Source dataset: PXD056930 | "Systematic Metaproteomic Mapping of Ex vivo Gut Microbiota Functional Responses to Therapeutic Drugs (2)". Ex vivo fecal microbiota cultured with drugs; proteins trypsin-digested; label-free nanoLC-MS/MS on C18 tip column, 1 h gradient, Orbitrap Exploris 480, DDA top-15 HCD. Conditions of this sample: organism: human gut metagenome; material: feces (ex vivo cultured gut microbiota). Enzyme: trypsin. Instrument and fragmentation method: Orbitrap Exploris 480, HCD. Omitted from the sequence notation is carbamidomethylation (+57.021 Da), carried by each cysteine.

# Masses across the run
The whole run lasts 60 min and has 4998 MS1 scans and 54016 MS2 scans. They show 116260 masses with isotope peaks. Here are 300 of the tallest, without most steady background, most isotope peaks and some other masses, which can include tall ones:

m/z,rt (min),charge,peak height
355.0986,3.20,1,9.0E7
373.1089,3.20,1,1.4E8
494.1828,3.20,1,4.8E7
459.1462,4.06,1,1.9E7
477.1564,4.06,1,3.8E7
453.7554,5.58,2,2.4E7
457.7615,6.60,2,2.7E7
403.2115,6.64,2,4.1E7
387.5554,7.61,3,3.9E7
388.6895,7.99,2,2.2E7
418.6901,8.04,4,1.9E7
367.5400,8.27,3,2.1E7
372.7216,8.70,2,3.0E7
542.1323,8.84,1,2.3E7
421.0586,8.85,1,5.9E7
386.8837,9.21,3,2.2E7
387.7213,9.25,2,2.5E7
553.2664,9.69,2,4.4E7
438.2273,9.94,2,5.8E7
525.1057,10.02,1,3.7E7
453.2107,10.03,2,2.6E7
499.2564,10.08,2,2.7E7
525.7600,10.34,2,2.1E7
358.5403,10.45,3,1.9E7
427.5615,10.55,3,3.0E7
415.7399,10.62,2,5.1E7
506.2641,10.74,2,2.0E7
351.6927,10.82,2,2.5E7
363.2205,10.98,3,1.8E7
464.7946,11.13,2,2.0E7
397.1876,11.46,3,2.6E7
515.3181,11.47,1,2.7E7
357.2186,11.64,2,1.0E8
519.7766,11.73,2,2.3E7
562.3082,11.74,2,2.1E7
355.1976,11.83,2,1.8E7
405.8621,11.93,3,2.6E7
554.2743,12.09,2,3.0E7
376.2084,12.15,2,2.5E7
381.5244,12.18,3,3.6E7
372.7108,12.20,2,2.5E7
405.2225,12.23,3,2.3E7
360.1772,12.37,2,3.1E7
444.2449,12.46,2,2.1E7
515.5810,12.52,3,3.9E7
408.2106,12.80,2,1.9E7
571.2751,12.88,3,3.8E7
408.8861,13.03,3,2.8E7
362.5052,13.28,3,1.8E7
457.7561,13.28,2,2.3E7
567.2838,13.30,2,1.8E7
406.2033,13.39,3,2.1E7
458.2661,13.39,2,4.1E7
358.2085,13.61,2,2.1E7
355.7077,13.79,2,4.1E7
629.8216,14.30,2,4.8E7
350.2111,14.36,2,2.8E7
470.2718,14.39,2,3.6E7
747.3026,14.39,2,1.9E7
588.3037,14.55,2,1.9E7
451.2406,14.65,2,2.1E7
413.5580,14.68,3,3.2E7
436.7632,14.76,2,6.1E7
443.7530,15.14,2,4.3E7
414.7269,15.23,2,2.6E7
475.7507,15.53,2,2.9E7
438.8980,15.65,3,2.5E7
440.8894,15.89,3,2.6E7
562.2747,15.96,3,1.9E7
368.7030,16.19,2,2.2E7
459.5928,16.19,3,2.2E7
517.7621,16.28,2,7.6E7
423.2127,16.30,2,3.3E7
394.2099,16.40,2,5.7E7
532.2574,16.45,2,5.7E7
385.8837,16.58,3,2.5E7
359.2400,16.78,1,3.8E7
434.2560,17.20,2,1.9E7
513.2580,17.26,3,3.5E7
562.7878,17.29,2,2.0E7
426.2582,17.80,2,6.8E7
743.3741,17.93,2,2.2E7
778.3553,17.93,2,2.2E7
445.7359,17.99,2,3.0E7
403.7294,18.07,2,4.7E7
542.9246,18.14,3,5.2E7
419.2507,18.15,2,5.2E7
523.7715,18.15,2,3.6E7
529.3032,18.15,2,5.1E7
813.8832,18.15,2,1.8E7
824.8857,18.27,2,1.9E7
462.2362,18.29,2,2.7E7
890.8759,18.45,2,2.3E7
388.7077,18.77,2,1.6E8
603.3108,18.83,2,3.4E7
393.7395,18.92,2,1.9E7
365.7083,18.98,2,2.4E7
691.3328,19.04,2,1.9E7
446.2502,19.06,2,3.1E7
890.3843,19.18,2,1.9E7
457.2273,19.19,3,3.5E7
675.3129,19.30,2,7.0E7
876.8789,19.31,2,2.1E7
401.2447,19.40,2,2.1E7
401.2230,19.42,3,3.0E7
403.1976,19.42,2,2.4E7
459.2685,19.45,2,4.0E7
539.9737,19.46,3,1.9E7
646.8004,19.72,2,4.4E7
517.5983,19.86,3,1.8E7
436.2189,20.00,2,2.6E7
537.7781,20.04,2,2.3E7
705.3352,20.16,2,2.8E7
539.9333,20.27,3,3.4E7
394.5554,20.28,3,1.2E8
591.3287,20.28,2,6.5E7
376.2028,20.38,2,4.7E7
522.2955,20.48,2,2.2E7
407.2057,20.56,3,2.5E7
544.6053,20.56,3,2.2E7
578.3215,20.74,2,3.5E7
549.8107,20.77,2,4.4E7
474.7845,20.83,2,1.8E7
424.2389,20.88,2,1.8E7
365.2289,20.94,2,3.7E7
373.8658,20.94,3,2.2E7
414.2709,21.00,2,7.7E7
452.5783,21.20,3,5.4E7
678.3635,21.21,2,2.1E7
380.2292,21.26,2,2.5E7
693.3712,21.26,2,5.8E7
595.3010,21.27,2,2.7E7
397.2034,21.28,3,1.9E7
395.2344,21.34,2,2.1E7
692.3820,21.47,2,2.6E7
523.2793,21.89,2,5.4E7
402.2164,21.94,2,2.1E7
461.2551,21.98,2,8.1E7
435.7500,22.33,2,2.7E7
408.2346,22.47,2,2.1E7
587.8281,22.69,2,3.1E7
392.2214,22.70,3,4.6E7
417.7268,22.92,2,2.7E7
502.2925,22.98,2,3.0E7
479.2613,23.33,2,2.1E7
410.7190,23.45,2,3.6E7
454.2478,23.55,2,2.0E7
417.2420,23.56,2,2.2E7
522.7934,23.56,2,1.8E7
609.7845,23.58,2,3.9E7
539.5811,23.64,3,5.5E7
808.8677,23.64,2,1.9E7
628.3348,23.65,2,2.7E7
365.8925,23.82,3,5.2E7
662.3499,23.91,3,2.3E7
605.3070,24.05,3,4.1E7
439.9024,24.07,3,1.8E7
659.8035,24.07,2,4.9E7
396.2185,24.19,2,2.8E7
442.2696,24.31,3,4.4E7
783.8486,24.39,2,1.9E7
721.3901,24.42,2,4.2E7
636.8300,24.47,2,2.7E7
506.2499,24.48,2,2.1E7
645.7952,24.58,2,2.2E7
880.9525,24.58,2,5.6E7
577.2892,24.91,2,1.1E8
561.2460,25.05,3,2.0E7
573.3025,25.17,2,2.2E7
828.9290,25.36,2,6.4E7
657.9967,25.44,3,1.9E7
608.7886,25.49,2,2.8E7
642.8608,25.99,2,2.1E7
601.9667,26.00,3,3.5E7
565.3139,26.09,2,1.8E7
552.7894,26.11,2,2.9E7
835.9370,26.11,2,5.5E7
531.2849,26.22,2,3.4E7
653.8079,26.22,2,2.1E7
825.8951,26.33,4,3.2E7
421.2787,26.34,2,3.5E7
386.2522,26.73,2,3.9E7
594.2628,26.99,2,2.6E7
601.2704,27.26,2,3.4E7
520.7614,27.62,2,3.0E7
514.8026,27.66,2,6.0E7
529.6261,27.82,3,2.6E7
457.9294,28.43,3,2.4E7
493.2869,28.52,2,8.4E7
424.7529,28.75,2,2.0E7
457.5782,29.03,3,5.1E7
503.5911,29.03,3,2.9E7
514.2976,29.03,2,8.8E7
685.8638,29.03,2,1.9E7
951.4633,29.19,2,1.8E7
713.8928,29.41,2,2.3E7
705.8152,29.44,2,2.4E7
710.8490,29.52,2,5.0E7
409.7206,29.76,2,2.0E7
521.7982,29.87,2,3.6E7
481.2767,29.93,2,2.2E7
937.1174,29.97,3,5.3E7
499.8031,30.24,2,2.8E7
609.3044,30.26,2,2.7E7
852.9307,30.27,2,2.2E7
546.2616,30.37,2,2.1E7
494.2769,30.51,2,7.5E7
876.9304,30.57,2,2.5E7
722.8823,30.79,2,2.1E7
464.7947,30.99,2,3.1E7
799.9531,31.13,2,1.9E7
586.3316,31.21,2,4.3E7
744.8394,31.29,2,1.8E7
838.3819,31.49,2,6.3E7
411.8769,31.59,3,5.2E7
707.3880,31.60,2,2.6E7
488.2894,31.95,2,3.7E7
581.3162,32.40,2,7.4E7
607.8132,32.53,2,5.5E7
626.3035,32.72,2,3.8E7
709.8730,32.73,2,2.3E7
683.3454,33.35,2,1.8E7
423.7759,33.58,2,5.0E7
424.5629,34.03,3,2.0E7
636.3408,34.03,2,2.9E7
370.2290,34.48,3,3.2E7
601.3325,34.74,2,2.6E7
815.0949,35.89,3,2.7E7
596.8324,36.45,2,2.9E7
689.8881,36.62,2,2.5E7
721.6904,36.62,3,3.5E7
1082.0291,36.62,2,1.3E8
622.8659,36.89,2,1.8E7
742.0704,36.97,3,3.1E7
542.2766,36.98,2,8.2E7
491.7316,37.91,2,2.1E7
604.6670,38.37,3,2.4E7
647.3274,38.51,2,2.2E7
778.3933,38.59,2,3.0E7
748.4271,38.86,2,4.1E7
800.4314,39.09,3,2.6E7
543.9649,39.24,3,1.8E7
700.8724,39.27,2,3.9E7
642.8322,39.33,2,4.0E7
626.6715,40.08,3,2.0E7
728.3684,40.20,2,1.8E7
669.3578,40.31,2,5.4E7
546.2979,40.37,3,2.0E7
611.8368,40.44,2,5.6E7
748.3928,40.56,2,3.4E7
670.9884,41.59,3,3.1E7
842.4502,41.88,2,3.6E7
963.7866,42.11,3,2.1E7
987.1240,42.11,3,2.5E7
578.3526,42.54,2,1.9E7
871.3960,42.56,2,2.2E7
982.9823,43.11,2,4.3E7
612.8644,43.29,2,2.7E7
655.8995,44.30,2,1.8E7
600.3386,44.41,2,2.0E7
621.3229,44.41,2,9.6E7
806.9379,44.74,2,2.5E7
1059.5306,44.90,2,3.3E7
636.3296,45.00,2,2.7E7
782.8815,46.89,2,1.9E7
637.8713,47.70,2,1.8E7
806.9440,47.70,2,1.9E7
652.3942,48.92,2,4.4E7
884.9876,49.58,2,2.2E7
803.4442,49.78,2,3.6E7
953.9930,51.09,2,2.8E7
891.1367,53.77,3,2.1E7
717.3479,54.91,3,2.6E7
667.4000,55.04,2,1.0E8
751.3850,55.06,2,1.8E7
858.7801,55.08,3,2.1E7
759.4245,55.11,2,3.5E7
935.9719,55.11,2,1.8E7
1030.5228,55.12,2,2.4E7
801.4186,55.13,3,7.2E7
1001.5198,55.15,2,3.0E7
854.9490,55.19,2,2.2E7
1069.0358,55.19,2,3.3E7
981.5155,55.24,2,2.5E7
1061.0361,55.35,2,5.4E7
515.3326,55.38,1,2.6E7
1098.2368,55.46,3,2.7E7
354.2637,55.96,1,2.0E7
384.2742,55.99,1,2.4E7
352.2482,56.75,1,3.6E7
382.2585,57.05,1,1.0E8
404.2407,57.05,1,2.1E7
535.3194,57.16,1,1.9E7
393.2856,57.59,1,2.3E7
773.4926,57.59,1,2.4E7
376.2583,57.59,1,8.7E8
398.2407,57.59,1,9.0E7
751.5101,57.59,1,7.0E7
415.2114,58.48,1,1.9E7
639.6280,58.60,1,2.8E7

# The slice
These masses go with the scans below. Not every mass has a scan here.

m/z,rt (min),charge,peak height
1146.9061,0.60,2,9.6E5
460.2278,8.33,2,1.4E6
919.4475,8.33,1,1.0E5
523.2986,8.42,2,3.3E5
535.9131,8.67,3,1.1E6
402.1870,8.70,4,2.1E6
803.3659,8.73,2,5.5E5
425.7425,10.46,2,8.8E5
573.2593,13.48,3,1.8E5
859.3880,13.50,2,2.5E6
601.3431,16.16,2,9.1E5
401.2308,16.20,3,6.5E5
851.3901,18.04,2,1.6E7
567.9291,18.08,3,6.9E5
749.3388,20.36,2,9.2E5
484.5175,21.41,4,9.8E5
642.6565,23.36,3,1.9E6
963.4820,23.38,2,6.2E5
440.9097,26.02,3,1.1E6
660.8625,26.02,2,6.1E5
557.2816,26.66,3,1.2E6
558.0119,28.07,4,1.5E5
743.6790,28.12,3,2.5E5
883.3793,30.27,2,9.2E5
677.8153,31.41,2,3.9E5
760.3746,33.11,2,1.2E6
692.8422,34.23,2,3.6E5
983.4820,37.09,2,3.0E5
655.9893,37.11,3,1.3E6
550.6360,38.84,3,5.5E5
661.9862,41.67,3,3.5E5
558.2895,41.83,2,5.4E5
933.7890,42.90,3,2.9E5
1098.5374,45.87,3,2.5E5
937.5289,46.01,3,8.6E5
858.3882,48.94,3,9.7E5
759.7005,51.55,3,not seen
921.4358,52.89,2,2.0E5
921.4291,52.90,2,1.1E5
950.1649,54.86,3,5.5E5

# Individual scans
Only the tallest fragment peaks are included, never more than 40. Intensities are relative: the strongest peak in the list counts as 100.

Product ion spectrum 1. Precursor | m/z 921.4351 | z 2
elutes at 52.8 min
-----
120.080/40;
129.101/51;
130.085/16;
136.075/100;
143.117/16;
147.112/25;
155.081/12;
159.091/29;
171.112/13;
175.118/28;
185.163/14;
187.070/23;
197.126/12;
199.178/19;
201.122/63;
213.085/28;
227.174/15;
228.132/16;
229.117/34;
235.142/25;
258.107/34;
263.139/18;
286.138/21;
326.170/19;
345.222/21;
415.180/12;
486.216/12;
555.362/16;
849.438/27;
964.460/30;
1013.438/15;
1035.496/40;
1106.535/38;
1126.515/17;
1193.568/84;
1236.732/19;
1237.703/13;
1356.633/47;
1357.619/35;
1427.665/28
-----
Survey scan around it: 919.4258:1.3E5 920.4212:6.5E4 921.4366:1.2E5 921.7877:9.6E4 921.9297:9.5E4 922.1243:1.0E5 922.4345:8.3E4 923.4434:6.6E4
Best match: DIGEAYSAADFLEDAVR
Posterior probability: 99%
Fragment matches: {"136.075": "imm Y", "1193.568": "y11", "201.122": "a2", "1356.633": "y12", "120.080": "imm F", "1035.496": "y9", "1106.535": "y10", "229.117": "b2", "258.107": "int. GEA", "964.460": "y8", "175.118": "y1", "1427.665": "y13", "849.438": "y7", "187.070": "int. GE", "345.222": "y3", "286.138": "b3", "143.117": "int. IG-CO", "171.112": "int. IG", "486.216": "b5", "415.180": "b4"}

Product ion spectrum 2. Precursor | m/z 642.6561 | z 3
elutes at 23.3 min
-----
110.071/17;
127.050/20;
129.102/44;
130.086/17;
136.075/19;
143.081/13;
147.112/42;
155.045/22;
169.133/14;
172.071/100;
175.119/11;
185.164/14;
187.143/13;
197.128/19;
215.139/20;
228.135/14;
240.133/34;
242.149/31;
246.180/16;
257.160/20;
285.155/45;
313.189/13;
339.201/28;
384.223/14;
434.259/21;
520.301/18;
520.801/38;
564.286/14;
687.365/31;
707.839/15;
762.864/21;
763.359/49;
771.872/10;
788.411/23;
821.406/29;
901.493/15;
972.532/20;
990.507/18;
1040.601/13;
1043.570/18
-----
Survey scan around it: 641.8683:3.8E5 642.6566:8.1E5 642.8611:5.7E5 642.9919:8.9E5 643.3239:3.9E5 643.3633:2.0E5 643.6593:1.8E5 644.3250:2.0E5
Best match: GNIVQEGTHEDNVVSTVK
Posterior probability: 99%
Fragment matches: {"172.071": "b2", "763.359": "y14-NH3++", "285.155": "b3", "129.102": "y1-H2O", "147.112": "y1", "821.406": "y15++", "155.045": "b2-NH3", "434.259": "y4", "762.864": "y14-H2O++", "257.160": "a3", "990.507": "y9", "130.086": "y1-NH3", "110.071": "imm H", "246.180": "y2", "707.839": "y13++", "384.223": "b4", "564.286": "y10++", "228.135": "int. NI", "313.189": "int. NVV", "771.872": "y14++"}

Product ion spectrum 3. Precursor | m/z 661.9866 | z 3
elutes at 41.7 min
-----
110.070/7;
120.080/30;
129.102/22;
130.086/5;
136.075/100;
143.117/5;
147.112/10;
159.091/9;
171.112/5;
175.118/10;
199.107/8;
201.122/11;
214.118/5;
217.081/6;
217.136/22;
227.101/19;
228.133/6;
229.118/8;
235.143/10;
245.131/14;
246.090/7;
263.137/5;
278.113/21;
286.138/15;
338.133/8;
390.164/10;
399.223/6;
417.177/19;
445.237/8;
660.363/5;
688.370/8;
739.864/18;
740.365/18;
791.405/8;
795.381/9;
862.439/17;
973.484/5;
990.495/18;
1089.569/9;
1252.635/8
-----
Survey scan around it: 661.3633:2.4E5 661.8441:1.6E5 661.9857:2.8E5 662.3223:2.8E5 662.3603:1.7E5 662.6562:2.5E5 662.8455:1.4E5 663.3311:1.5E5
Best match: GGYVEPEYVQAMLDREK
Posterior probability: 99%
Fragment matches: {"136.075": "imm Y", "217.136": "int. ML-CO", "129.102": "y1-H2O", "278.113": "b3", "227.101": "int. EP", "740.365": "y12++ iso1", "990.495": "y8", "739.864": "y12++", "862.439": "y7", "245.131": "int. ML", "201.122": "int. VE-CO", "235.143": "int. YV-CO", "390.164": "int. PEY", "147.112": "y1", "1089.569": "y9", "795.381": "y13-H2O++", "199.107": "int. EP-CO", "791.405": "y6", "229.118": "int. VE", "1252.635": "y10", "228.133": "int. VQ", "973.484": "y8-NH3", "263.137": "int. YV", "130.086": "y1-NH3", "660.363": "y5"}

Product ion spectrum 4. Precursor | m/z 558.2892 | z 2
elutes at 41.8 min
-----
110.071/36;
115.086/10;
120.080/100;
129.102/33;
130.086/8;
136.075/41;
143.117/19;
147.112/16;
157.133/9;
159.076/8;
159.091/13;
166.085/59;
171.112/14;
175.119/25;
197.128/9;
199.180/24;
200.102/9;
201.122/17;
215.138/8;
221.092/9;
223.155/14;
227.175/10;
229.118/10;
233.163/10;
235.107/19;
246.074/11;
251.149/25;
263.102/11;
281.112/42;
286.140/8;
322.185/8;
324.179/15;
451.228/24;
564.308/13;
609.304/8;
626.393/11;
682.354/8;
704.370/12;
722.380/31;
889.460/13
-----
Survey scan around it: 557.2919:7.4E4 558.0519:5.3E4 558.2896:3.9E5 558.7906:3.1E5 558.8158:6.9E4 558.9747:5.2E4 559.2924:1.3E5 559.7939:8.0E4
Best match: HLAEITGIDF
Posterior probability: 99%
Fragment matches: {"120.080": "imm F", "166.085": "y1", "281.112": "y2", "110.071": "imm H", "722.380": "b7", "251.149": "b2", "451.228": "b4", "143.117": "int. GI-CO", "201.122": "int. ID-CO", "324.179": "b6-H2O++", "223.155": "a2", "171.112": "int. GI", "564.308": "b5", "704.370": "b7-H2O", "263.102": "y2-H2O", "229.118": "int. ID", "197.128": "int. IT-H2O", "286.140": "int. GID", "215.138": "int. IT", "159.076": "int. TG", "322.185": "b3"}

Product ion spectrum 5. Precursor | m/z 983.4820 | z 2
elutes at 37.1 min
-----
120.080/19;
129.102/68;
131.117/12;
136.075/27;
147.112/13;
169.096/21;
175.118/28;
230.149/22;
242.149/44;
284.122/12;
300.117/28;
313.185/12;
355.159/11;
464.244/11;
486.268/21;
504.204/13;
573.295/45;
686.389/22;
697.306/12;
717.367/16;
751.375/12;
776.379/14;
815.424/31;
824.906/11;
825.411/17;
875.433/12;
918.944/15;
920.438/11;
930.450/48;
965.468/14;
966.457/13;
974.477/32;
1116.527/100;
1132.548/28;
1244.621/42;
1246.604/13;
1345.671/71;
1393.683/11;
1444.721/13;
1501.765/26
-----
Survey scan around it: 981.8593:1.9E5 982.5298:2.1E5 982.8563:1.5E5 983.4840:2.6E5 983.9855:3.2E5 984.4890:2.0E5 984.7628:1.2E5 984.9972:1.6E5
Best match: ESTFGVTKWDELPETAR
Posterior probability: 99%
Fragment matches: {"1116.527": "y9", "1345.671": "y11", "930.450": "y8", "573.295": "y5", "1244.621": "y10", "974.477": "precursor-H2O++", "815.424": "y7", "175.118": "y1", "300.117": "b3-H2O", "1501.765": "y13", "686.389": "y6", "230.149": "int. TK", "120.080": "imm F", "825.411": "y14++ iso1", "918.944": "y16++", "504.204": "b5-H2O", "1444.721": "y12", "875.433": "y15++", "751.375": "y13++", "1393.683": "b12", "824.906": "y14++"}

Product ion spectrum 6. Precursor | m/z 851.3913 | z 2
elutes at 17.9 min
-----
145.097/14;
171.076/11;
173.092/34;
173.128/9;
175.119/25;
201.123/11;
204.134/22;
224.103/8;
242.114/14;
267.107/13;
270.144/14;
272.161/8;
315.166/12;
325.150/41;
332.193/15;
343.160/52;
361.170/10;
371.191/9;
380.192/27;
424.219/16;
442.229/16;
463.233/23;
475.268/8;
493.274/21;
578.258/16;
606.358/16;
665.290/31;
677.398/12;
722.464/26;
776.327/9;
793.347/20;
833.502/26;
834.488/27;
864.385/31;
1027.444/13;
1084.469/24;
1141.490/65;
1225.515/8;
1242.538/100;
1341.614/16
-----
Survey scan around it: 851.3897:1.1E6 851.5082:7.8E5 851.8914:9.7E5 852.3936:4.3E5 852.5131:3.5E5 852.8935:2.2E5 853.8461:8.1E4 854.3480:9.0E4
Best match: ATSTVTGGYAQSDMQGK
Posterior probability: 99%
Fragment matches: {"1242.538": "y12", "1141.490": "y11", "343.160": "b4-H2O", "173.092": "b2", "864.385": "y8", "665.290": "y6", "1084.469": "y10", "463.233": "y4", "204.134": "y2", "793.347": "y7", "1341.614": "y13", "578.258": "y5", "442.229": "b5-H2O", "332.193": "y3", "242.114": "b3-H2O", "145.097": "a2", "1027.444": "y9", "315.166": "y3-NH3", "201.123": "int. TV", "361.170": "b4", "173.128": "int. TV-CO", "776.327": "y7-NH3", "1225.515": "y12-NH3"}

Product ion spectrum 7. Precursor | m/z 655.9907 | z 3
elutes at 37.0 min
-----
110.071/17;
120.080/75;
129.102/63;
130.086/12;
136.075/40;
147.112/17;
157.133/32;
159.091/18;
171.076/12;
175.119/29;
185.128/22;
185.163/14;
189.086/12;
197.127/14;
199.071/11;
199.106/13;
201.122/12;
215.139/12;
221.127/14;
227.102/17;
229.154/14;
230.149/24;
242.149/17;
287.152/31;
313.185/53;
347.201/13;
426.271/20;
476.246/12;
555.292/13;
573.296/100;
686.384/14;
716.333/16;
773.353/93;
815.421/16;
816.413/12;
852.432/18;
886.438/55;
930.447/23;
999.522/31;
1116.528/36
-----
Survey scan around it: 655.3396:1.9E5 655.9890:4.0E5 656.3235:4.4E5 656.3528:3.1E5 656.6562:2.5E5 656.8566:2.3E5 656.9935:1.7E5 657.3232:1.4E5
Same neutral mass as scan 5, at another charge and at about the same time. The peaks in common include scan 5's y1, y5, y6, y7, y8 and y9.
Best match: ESTFGVTKWDELPETAR
Posterior probability: 99%
Fragment matches: {"573.296": "y5", "120.080": "imm F", "1116.528": "y9", "287.152": "y5++", "175.119": "y1", "930.447": "y8", "159.091": "imm W", "815.421": "y7", "686.384": "y6", "347.201": "y3", "555.292": "y5-H2O", "816.413": "y14-NH3++", "189.086": "a2", "476.246": "y4", "199.071": "b2-H2O"}

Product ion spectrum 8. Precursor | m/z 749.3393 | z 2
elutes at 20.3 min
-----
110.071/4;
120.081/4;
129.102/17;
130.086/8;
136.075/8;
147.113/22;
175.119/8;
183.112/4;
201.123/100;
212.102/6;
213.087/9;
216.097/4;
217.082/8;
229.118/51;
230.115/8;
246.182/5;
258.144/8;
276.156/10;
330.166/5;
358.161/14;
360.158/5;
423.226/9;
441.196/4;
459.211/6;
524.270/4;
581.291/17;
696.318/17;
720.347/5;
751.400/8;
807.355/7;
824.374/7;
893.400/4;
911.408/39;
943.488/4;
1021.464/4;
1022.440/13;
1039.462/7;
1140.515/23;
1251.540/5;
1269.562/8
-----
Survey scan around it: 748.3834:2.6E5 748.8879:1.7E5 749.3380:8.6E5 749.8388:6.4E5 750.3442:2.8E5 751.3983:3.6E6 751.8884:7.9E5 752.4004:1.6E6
Best match: DLETQSQDGTFEK
Posterior probability: 99%
Fragment matches: {"201.123": "a2", "229.118": "b2", "911.408": "y8", "1140.515": "y10", "147.113": "y1", "129.102": "y1-H2O", "581.291": "y5", "696.318": "y6", "358.161": "b3", "1022.440": "y9-NH3", "276.156": "y2", "423.226": "y3", "1269.562": "y11", "230.115": "int. TQ", "258.144": "y2-H2O", "130.086": "y1-NH3", "824.374": "y7", "1039.462": "y9", "807.355": "y7-NH3", "212.102": "int. TQ-H2O", "459.211": "b4", "1251.540": "y11-H2O", "330.166": "a3", "893.400": "y8-H2O", "524.270": "y4", "216.097": "int. QS", "441.196": "b4-H2O", "1021.464": "y9-H2O", "120.081": "imm F"}

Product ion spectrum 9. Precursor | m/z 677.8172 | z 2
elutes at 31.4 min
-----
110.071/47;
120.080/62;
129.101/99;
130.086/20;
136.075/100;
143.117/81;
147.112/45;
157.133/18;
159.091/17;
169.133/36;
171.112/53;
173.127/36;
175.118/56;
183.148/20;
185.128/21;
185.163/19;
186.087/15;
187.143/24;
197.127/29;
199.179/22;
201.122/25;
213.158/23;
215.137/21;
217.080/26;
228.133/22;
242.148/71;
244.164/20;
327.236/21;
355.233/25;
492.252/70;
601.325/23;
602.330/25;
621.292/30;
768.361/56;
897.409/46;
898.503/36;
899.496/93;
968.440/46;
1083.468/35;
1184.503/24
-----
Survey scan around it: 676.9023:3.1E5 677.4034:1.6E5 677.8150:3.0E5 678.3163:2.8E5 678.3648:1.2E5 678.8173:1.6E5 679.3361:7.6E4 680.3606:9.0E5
Best match: GLTDAEFEPYGR
Posterior probability: 99%
Fragment matches: {"136.075": "imm Y", "143.117": "a2", "492.252": "y4", "120.080": "imm F", "175.118": "y1", "768.361": "y6", "171.112": "b2", "897.409": "y7", "968.440": "y8", "1083.468": "y9", "621.292": "y5", "197.127": "int. LT-H2O", "217.080": "int. TD", "1184.503": "y10", "187.143": "int. LT-CO", "215.137": "int. LT", "244.164": "a3"}

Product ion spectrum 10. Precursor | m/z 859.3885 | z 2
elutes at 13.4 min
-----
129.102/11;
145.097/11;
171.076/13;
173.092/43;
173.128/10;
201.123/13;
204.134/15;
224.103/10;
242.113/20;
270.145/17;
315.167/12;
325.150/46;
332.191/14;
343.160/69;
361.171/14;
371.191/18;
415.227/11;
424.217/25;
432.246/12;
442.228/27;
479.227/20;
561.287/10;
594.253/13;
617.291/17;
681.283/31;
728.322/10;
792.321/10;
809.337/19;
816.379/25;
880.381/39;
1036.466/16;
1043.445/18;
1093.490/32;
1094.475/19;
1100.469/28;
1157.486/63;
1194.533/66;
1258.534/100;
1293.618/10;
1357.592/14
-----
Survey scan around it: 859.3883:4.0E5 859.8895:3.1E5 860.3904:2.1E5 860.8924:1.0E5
Compared with scan 6, the neutral mass is about 15.99 Da heavier. The peaks in common include scan 6's b2, b4, y2 and y3. Shifted by that mass: scan 6's y4 to 479.227, y5 to 594.253, y6 to 681.283, y7 to 809.337, y8 to 880.381.
Best match: ATSTVTGGYAQSDM(ox)QGK
Posterior probability: 99%
Fragment matches: {"1258.534": "y12", "343.160": "b4-H2O", "1194.533": "y12-CH4SO", "1157.486": "y11", "173.092": "b2", "880.381": "y8", "1093.490": "y11-CH4SO", "681.283": "y6", "1100.469": "y10", "442.228": "b5-H2O", "816.379": "y8-CH4SO", "479.227": "y4", "242.113": "b3-H2O", "809.337": "y7", "1043.445": "y9", "617.291": "y6-CH4SO", "1036.466": "y10-CH4SO", "204.134": "y2", "332.191": "y3", "361.171": "b4", "1357.592": "y13", "201.123": "int. TV", "594.253": "y5", "315.167": "y3-NH3", "145.097": "a2", "129.102": "y1-H2O", "415.227": "y4-CH4SO", "173.128": "int. TV-CO", "792.321": "y7-NH3", "561.287": "b6"}

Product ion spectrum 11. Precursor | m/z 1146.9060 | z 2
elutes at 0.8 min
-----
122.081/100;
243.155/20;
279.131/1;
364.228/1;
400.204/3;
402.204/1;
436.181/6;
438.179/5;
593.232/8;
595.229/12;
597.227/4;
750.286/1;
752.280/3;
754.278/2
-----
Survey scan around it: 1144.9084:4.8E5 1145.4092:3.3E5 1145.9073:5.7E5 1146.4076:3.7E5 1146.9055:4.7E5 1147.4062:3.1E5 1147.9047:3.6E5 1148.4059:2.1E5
Best match: unknown

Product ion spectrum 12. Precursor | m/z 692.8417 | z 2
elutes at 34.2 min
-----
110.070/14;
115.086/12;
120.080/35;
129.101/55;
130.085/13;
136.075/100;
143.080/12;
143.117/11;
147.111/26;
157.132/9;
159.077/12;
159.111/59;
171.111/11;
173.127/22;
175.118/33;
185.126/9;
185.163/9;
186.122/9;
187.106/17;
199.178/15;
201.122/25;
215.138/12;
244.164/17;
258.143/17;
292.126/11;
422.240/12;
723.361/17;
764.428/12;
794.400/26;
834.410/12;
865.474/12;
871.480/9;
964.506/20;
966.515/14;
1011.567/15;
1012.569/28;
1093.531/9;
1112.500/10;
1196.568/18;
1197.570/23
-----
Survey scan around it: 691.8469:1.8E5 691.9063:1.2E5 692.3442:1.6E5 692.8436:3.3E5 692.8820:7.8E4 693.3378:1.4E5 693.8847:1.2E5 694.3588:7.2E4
Best match: AGYEGLATAEGAFK
Posterior probability: 99%
Fragment matches: {"136.075": "imm Y", "129.101": "y1-H2O", "120.080": "imm F", "794.400": "y8", "147.111": "y1", "964.506": "y10", "723.361": "y7", "130.085": "y1-NH3", "834.410": "b9", "422.240": "y4", "292.126": "b3", "1093.531": "y11"}

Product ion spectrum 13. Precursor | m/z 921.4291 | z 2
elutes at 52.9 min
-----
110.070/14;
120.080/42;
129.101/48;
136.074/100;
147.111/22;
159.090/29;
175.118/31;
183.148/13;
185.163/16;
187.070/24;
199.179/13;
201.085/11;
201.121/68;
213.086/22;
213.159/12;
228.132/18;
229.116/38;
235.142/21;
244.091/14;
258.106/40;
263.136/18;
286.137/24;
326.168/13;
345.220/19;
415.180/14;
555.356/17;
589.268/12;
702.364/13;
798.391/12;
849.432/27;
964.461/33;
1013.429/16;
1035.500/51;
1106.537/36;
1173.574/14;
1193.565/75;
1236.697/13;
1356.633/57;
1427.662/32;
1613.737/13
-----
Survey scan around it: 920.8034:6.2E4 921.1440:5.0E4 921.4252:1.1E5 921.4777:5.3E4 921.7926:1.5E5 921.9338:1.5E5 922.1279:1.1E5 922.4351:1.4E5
Same precursor as scan 1 and at about the same time. Recurring here: that scan's y3, y7, y8, y9, y10, y11, y12 and y13.
Best match: DIGEAYSAADFLEDAVR
Posterior probability: 99%
Fragment matches: {"136.074": "imm Y", "1193.565": "y11", "201.121": "a2", "1356.633": "y12", "1035.500": "y9", "120.080": "imm F", "258.106": "int. GEA", "229.116": "b2", "1106.537": "y10", "964.461": "y8", "1427.662": "y13", "175.118": "y1", "849.432": "y7", "286.137": "b3", "187.070": "int. GE", "345.220": "y3", "415.180": "b4", "1613.737": "y15", "702.364": "y6", "201.085": "int. EA"}

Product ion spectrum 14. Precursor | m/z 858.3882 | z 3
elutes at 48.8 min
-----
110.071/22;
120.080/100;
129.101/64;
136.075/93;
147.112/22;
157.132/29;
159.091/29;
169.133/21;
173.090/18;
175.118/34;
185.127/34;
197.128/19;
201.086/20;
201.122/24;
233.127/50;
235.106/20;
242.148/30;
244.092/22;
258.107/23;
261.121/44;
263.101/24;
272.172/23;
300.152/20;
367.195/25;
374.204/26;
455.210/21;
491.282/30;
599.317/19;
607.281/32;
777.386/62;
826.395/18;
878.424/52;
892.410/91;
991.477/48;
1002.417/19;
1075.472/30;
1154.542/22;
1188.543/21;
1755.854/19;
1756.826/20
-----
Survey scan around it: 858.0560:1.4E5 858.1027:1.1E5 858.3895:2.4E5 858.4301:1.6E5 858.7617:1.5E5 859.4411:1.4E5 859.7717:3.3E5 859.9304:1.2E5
Best match: FDDTNPVKEDQEYVDGIMDSVR as its M+1 isotope
Posterior probability: 80%
Not ruled out: FDDTN(deam)PVKEDQEYVDGIMDSVR (prob. 5%)
Either deamidation, or the instrument picked a heavier isotope.
Fragment matches, assuming the first: {"120.080": "imm F", "136.075": "imm Y", "892.410": "y8", "777.386": "y7", "991.477": "y9", "175.118": "y1", "607.281": "y5", "263.101": "b2", "1154.542": "y10", "235.106": "a2"}

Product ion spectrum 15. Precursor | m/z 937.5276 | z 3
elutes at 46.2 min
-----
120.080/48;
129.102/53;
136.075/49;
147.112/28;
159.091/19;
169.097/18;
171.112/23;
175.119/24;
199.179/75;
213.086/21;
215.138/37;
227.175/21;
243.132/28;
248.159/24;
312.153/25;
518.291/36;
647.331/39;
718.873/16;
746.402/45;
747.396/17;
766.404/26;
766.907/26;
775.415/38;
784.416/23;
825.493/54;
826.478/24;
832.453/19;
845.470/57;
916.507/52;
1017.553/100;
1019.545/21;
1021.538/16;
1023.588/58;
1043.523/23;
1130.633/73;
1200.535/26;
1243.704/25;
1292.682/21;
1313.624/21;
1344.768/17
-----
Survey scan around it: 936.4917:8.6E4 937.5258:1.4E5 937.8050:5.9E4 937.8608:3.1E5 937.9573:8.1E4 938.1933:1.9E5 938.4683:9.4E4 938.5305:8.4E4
Best match: LIGSAQRVPTPTGSTTILTAVVEGNVTK
Posterior probability: 99%
Fragment matches: {"1017.553": "y10", "199.179": "a2", "1130.633": "y11", "1023.588": "b10", "845.470": "y8", "825.493": "b8", "129.102": "y1-H2O", "916.507": "y9", "746.402": "y7", "647.331": "y6", "775.415": "b16-H2O++", "215.138": "int. TI", "518.291": "y5", "147.112": "y1", "1243.704": "y12", "248.159": "y2", "784.416": "b16++", "171.112": "int. IG", "1292.682": "y26++", "227.175": "b2", "832.453": "b17-NH3++", "1344.768": "y13"}

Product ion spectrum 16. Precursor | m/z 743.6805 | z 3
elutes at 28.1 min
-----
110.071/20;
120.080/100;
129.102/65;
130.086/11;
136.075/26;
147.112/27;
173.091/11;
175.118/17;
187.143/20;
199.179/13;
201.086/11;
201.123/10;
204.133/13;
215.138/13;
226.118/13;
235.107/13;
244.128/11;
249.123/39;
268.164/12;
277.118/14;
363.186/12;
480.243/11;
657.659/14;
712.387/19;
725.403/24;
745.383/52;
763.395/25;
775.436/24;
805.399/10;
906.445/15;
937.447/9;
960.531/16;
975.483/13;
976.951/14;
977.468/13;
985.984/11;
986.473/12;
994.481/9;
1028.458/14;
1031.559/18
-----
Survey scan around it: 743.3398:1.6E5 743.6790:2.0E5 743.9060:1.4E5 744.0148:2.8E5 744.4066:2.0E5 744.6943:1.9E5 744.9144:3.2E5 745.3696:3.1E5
Best match: FEGTQLHYSCKDPSVFEGK
Posterior probability: 90%
Fragment matches: {"120.080": "imm F", "129.102": "y1-H2O", "745.383": "y7-H2O", "249.123": "a2", "147.112": "y1", "136.075": "imm Y", "763.395": "y7", "110.071": "imm H", "277.118": "b2", "976.951": "y17++", "204.133": "y2", "130.086": "y1-NH3", "244.128": "int. KD", "480.243": "y4"}

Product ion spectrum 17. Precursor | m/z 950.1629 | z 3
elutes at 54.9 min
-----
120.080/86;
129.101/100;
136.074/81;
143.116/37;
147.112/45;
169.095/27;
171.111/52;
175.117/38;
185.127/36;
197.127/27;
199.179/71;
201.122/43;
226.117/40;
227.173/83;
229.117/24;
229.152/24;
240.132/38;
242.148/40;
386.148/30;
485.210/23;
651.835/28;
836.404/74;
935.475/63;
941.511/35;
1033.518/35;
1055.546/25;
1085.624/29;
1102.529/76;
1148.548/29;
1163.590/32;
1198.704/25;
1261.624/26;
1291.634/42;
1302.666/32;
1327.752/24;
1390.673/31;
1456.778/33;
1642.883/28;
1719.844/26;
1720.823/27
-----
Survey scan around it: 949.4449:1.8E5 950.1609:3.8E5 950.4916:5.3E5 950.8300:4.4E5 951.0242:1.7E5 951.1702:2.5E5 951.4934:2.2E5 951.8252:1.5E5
Best match: VAVFTQGAKAEEALAAGADIVGFDDLAAK
Posterior probability: 90%
Fragment matches: {"129.101": "y1-H2O", "120.080": "imm F", "836.404": "y8", "935.475": "y9", "171.111": "b2", "147.112": "y1", "201.122": "y2-NH3", "1291.634": "y13", "143.116": "a2", "1163.590": "y11", "1302.666": "b13", "651.835": "b13++"}

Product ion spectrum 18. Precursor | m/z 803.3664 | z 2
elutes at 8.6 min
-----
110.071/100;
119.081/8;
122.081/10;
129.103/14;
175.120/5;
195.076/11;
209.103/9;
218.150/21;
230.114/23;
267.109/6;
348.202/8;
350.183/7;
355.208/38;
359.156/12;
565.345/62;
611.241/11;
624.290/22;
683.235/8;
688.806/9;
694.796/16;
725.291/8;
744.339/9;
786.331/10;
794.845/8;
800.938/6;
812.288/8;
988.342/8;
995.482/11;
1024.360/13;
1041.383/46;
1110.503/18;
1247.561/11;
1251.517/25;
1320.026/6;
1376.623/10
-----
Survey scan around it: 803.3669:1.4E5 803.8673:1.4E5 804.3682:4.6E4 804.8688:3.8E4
Best match: TQEHDNSNDPLHAK
Posterior probability: 99%
Fragment matches: {"110.071": "imm H", "565.345": "y5", "1041.383": "b9", "355.208": "y3", "1251.517": "b11", "230.114": "b2", "624.290": "y11++", "218.150": "y2", "1110.503": "y10", "694.796": "b12++", "129.103": "y1-H2O", "1024.360": "b9-NH3", "359.156": "b3", "1247.561": "y11", "611.241": "b5", "995.482": "y9", "1376.623": "y12", "209.103": "int. HA", "688.806": "y12++", "744.339": "y13-NH3++", "794.845": "precursor-NH3++", "725.291": "b6", "348.202": "int. PLH", "267.109": "int. EH"}

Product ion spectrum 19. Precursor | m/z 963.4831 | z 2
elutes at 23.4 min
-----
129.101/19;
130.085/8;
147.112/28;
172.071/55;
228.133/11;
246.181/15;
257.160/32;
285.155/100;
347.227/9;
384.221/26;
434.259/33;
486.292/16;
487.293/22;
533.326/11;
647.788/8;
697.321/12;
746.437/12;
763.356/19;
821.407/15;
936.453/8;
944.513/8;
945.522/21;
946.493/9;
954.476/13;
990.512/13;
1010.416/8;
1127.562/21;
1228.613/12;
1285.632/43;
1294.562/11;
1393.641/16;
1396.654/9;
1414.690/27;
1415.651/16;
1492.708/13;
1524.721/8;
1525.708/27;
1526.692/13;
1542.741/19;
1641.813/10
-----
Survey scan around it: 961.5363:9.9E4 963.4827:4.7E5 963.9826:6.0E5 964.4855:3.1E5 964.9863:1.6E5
Same neutral mass as scan 2, at another charge and at about the same time. The peaks in common include that scan's b2, b3, b4, y1, y2, y4, y9 and y15++.
Best match: GNIVQEGTHEDNVVSTVK
Posterior probability: 99%
Fragment matches: {"285.155": "b3", "172.071": "b2", "1285.632": "y12", "434.259": "y4", "257.160": "a3", "147.112": "y1", "1525.708": "y14-NH3", "1414.690": "y13", "384.221": "b4", "1127.562": "y10", "1542.741": "y14", "129.101": "y1-H2O", "763.356": "y14-NH3++", "1393.641": "b13", "246.181": "y2", "821.407": "y15++", "954.476": "precursor-H2O++", "1492.708": "b14", "990.512": "y9", "746.437": "y7", "697.321": "b13++", "1228.613": "y11", "1294.562": "b12", "533.326": "y5", "228.133": "int. NI", "1641.813": "y15", "1396.654": "y13-H2O", "347.227": "y3", "936.453": "b9", "647.788": "b12++", "1524.721": "y14-H2O", "130.085": "y1-NH3"}

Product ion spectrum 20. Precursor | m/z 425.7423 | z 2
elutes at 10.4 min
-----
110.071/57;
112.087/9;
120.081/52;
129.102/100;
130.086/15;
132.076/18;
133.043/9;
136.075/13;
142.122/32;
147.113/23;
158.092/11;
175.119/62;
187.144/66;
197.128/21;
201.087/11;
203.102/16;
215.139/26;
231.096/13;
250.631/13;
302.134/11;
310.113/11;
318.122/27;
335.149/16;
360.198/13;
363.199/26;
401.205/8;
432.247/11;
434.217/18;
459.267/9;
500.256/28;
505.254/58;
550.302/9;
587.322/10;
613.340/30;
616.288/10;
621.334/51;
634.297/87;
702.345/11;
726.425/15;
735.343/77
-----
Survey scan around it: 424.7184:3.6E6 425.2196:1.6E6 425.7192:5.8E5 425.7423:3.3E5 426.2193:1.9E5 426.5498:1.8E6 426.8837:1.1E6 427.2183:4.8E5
Best match: TKAEFVR
Posterior probability: 65%
Fragment matches: {"175.119": "y1", "120.081": "imm F", "621.334": "y5", "158.092": "y1-NH3", "550.302": "y4", "112.087": "imm R-NH3"}
Likely interfering peptide: NQGDHLLHSTR (3+, m/z 426.55): y3 363.199, y4 500.256, y5 613.340, y6 726.425

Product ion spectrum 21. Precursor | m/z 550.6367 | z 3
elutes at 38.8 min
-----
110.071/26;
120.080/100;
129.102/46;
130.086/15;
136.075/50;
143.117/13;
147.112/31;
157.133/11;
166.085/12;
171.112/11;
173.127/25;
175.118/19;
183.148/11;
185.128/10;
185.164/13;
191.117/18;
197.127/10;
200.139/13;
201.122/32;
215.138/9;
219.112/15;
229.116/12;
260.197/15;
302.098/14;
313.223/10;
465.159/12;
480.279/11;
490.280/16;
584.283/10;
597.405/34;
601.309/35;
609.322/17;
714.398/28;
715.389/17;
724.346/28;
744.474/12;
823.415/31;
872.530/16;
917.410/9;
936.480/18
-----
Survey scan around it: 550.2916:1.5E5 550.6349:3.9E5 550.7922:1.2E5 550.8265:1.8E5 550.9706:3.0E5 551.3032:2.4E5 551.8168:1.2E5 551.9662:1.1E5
Best match: KAICQILVDEGYIK
Posterior probability: 99%
Fragment matches: {"136.075": "imm Y", "129.102": "y1-H2O", "601.309": "b5", "823.415": "y7", "147.112": "y1", "714.398": "b6", "724.346": "y6", "609.322": "y5", "130.086": "y1-NH3", "260.197": "y2", "302.098": "int. DEG", "200.139": "b2", "465.159": "int. DEGY", "480.279": "y4", "584.283": "b5-NH3", "313.223": "b3"}

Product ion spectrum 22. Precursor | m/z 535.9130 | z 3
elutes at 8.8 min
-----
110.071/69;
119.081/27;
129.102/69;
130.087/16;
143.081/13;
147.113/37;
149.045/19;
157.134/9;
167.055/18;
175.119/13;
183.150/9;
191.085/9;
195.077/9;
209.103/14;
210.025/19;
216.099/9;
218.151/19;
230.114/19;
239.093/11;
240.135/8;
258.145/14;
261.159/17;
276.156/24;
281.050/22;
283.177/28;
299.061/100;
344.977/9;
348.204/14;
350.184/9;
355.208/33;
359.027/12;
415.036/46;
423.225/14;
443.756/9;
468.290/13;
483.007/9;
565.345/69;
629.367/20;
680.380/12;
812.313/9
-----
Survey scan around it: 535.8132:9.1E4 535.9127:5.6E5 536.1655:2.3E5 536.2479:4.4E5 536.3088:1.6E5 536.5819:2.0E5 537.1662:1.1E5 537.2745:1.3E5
Same neutral mass as scan 18, in a different charge state and at about the same time. The peaks in common include scan 18's b2, y2, y3 and y5.
Best match: TQEHDNSNDPLHAK
Posterior probability: 99%
Fragment matches: {"565.345": "y5", "110.071": "imm H", "129.102": "y1-H2O", "147.113": "y1", "355.208": "y3", "283.177": "y5++", "230.114": "b2", "218.151": "y2", "130.087": "y1-NH3", "348.204": "int. PLH", "468.290": "y4", "680.380": "y6", "812.313": "b7"}

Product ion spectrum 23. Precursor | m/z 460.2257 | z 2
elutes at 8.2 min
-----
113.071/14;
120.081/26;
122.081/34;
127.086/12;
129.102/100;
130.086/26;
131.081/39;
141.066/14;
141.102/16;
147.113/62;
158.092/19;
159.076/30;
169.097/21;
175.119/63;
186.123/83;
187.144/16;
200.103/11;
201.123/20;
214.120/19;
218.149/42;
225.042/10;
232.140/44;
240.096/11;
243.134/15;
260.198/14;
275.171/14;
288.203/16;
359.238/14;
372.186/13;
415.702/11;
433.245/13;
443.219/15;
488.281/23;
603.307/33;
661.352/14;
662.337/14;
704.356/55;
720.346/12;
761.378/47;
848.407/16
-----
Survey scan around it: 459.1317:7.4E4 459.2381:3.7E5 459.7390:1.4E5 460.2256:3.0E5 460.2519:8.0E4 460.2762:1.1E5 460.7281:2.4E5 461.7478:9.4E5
Best match: ASGTDEAIR
Posterior probability: 99%
Fragment matches: {"175.119": "y1", "704.356": "y6", "761.378": "y7", "131.081": "a2", "603.307": "y5", "159.076": "b2", "488.281": "y4", "158.092": "y1-NH3", "288.203": "y2", "848.407": "y8", "359.238": "y3", "141.066": "b2-H2O", "372.186": "y7-H2O++", "415.702": "y8-H2O++"}

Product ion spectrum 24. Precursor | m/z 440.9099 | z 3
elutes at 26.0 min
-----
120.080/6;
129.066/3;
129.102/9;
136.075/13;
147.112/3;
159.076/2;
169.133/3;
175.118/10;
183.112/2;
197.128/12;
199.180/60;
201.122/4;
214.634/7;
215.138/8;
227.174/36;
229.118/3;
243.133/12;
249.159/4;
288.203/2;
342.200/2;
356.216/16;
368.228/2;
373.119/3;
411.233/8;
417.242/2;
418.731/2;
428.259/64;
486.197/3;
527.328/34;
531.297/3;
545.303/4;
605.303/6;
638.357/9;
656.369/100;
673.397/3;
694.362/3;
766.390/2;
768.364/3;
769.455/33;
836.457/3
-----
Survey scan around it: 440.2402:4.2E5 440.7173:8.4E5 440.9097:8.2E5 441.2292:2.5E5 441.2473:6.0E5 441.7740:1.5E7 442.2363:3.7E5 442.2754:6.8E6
Best match: EIEIYKQELR
Posterior probability: 99%
Fragment matches: {"656.369": "y5-NH3", "356.216": "int. IEI", "136.075": "imm Y", "243.133": "b2", "175.118": "y1", "215.138": "a2", "545.303": "y4", "836.457": "y6", "673.397": "y5", "288.203": "y2", "418.731": "y6++", "417.242": "y3"}

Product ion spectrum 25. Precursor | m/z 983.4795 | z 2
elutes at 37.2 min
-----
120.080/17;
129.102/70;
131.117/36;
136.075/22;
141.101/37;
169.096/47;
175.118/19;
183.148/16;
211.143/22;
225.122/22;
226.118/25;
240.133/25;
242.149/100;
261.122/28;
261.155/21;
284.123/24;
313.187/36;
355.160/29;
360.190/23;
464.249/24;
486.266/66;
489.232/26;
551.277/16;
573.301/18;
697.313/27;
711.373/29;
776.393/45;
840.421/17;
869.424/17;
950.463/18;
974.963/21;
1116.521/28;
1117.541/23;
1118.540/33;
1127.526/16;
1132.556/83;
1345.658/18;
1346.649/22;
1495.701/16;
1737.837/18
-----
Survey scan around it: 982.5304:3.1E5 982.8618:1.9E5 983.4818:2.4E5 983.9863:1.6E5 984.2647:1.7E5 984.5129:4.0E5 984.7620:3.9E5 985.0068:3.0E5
Same precursor as scan 5 and at about the same time. Recurring here: scan 5's y1, y5, y9 and y11.
Best match: ESTFGVTKWDELPETAR
Posterior probability: 90%
Fragment matches: {"1116.521": "y9", "974.963": "precursor-NH3++", "175.118": "y1", "1345.658": "y11", "573.301": "y5", "120.080": "imm F"}

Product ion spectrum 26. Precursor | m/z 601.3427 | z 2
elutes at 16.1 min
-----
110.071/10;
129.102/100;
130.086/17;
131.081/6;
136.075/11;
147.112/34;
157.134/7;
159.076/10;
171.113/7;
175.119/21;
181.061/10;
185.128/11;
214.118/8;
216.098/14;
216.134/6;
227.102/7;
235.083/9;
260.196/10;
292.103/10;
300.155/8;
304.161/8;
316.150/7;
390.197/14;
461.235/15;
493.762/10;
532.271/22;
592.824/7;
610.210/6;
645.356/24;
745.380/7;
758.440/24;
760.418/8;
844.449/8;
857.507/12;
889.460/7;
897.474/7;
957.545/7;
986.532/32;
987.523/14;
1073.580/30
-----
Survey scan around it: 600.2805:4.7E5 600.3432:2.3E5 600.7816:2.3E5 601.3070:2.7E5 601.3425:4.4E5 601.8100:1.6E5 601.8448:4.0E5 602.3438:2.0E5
Best match: KSEVILAAGGEK
Posterior probability: 99%
Fragment matches: {"129.102": "y1-H2O", "147.112": "y1", "1073.580": "y11", "758.440": "y8", "645.356": "y7", "532.271": "y6", "130.086": "y1-NH3", "461.235": "y5", "390.197": "y4", "857.507": "y9", "185.128": "int. LA", "592.824": "precursor-NH3++", "316.150": "y3-NH3", "157.134": "int. LA-CO", "216.134": "b2"}

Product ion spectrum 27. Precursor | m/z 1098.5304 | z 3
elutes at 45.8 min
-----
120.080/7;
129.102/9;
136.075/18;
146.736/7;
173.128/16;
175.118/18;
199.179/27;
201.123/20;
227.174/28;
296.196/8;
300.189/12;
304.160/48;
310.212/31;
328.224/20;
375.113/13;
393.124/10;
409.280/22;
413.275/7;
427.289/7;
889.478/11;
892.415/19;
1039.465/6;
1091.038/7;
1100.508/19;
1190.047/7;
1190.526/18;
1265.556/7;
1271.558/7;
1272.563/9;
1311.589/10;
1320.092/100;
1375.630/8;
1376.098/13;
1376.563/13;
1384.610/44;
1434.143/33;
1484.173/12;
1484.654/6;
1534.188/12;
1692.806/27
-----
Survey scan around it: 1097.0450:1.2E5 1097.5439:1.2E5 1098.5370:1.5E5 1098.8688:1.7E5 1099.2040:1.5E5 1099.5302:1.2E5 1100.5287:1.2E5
Best match: LITVVEPYSYTNLSEYRPESIEQYDER
Posterior probability: 90%
Fragment matches: {"1320.092": "y21++", "304.160": "y2", "1384.610": "y22++", "1434.143": "y23++", "310.212": "b3-H2O", "227.174": "b2", "199.179": "a2", "409.280": "b4-H2O", "328.224": "b3", "201.123": "int. TV", "136.075": "imm Y", "175.118": "y1", "173.128": "int. TV-CO", "1376.098": "y22-NH3++", "300.189": "int. TVV", "1311.589": "y21-NH3++", "1265.556": "y10", "413.275": "int. ITVV", "427.289": "b4", "1271.558": "y20++", "1039.465": "y8"}

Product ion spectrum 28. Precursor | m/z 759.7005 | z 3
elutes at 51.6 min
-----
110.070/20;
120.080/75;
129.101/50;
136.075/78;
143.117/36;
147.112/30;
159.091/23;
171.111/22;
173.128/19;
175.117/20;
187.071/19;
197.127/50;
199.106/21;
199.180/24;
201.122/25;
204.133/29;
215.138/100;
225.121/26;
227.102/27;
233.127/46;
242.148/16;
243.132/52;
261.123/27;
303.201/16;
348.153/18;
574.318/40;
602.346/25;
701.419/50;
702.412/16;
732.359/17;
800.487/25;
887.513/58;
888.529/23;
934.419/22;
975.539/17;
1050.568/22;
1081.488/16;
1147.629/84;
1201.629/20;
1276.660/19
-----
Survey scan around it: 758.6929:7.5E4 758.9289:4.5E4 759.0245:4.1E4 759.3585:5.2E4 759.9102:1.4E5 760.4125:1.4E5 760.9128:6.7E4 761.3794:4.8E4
Best match: AVADGWVPGETLFGIEEACQK
Posterior probability: 90%
Fragment matches: {"120.080": "imm F", "129.101": "y1-H2O", "143.117": "a2", "147.112": "y1", "159.091": "imm W", "171.111": "b2", "934.419": "y8", "242.148": "b3", "1081.488": "y9"}
Likely interfering peptide: EIEPYSVVADIVGK (2+, m/z 759.91): y2 204.133, b2 243.132, y3 303.201, y6 602.346, y9 887.513, y10 1050.568, y11 1147.629, y12 1276.660

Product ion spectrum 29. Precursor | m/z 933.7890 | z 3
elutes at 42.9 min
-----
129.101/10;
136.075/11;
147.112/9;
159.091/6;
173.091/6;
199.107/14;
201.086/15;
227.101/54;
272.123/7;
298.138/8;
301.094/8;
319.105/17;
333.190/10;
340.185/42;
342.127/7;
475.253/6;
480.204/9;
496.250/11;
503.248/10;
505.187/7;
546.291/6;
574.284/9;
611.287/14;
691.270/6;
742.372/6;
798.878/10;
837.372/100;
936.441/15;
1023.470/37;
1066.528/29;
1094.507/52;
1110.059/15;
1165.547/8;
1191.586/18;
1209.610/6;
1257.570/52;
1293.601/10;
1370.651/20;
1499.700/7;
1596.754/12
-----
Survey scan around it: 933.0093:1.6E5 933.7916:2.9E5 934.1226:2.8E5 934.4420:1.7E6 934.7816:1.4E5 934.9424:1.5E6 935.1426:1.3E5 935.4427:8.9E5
Best match: CSAVYSPMEVVNPYSTLSGSRPEIR
Posterior probability: 60%
Fragment matches: {"1066.528": "y19++", "1191.586": "y21++", "319.105": "b3", "1110.059": "y20++", "136.075": "imm Y", "301.094": "b3-H2O"}

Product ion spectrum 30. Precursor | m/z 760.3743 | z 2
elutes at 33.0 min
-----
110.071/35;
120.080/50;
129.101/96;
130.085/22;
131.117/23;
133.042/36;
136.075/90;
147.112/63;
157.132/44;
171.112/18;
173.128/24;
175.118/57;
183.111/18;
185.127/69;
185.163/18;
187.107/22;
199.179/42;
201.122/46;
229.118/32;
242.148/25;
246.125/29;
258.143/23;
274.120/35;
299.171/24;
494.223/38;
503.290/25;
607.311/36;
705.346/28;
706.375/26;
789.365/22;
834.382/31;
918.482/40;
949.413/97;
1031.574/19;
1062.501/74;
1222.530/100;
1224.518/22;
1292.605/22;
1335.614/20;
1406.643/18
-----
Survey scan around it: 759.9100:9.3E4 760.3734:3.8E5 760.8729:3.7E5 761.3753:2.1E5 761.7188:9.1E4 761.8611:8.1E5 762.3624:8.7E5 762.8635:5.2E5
Best match: IAICLDESDQSLR
Posterior probability: 99%
Fragment matches: {"1222.530": "y10", "949.413": "y8", "1062.501": "y9", "185.127": "b2", "175.118": "y1", "157.132": "a2", "133.042": "imm C(cam)", "834.382": "y7", "705.346": "y6", "503.290": "y4", "1335.614": "y11", "1406.643": "y12"}

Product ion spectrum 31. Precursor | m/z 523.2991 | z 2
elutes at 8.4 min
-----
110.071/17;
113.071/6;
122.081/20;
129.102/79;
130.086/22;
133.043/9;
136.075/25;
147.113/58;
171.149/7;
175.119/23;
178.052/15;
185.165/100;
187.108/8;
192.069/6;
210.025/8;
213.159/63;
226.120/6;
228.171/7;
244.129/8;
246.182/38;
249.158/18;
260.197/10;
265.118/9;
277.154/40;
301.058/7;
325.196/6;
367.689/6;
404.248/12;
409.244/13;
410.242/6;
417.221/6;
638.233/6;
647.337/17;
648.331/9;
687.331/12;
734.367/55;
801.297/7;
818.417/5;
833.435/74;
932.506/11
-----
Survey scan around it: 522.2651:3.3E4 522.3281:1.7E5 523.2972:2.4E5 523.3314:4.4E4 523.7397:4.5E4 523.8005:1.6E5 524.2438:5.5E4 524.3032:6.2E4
Best match: IVVSGADKEK
Posterior probability: 95%
Fragment matches: {"185.165": "a2", "129.102": "y1-H2O", "833.435": "y8", "213.159": "b2", "147.113": "y1", "734.367": "y7", "130.086": "y1-NH3", "647.337": "y6", "404.248": "y3", "932.506": "y9", "187.108": "int. VS", "244.129": "int. DK", "417.221": "y8++", "367.689": "y7++"}

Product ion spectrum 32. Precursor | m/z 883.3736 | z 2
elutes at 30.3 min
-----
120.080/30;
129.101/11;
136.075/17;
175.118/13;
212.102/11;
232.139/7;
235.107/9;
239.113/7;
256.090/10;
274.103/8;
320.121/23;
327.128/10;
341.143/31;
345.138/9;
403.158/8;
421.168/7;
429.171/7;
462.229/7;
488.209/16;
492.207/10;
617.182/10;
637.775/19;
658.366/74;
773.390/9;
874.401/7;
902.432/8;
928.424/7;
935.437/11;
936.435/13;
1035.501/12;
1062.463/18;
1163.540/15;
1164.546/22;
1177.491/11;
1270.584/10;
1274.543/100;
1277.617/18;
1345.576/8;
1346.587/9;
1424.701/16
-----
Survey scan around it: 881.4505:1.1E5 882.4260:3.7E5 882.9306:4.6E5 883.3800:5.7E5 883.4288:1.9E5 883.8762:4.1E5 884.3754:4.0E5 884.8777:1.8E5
Best match: FGDTAPDCEDPAMLAR
Posterior probability: 90%
Fragment matches: {"1274.543": "y11", "658.366": "y6", "120.080": "imm F", "320.121": "b3", "637.775": "y11++", "1062.463": "y9", "175.118": "y1", "1177.491": "y10", "617.182": "int. PDCED", "256.090": "int. GDT-H2O", "492.207": "b5", "345.138": "int. GDTA", "773.390": "y7", "1346.587": "y12 iso1", "1345.576": "y12", "902.432": "y8", "403.158": "b4-H2O", "274.103": "int. GDT", "421.168": "b4"}

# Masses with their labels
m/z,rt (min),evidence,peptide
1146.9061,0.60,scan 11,not assigned
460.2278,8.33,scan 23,ASGTDEAIR
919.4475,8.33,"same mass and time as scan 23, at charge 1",ASGTDEAIR
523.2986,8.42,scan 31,IVVSGADKEK
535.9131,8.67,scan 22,TQEHDNSNDPLHAK
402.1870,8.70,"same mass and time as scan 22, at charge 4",TQEHDNSNDPLHAK
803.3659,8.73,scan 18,TQEHDNSNDPLHAK
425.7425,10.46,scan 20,TKAEFVR (uncertain)
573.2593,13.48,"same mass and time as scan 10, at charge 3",ATSTVTGGYAQSDM(ox)QGK
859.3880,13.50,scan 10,ATSTVTGGYAQSDM(ox)QGK
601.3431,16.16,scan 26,KSEVILAAGGEK
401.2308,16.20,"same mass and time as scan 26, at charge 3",KSEVILAAGGEK
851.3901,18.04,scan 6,ATSTVTGGYAQSDMQGK
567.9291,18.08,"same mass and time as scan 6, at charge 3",ATSTVTGGYAQSDMQGK
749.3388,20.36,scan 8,DLETQSQDGTFEK
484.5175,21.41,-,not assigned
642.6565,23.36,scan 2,GNIVQEGTHEDNVVSTVK
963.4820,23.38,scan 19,GNIVQEGTHEDNVVSTVK
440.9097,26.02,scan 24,EIEIYKQELR
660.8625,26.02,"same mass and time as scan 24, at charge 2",EIEIYKQELR
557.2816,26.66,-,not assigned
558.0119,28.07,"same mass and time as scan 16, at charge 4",FEGTQLHYSCKDPSVFEGK
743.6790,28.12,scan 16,FEGTQLHYSCKDPSVFEGK
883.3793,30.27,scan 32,FGDTAPDCEDPAMLAR
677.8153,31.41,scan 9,GLTDAEFEPYGR
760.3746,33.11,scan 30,IAICLDESDQSLR
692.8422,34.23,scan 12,AGYEGLATAEGAFK
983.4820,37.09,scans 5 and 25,ESTFGVTKWDELPETAR
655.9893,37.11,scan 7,ESTFGVTKWDELPETAR
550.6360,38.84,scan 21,KAICQILVDEGYIK
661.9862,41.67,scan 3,GGYVEPEYVQAMLDREK
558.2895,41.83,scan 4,HLAEITGIDF
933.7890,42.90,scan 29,CSAVYSPMEVVNPYSTLSGSRPEIR (uncertain)
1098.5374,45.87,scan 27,LITVVEPYSYTNLSEYRPESIEQYDER
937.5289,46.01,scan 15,LIGSAQRVPTPTGSTTILTAVVEGNVTK
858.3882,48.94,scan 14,FDDTNPVKEDQEYVDGIMDSVR as its M+1 isotope (uncertain)
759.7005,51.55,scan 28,AVADGWVPGETLFGIEEACQK
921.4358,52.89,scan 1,DIGEAYSAADFLEDAVR
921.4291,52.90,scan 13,DIGEAYSAADFLEDAVR
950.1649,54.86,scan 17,VAVFTQGAKAEEALAAGADIVGFDDLAAK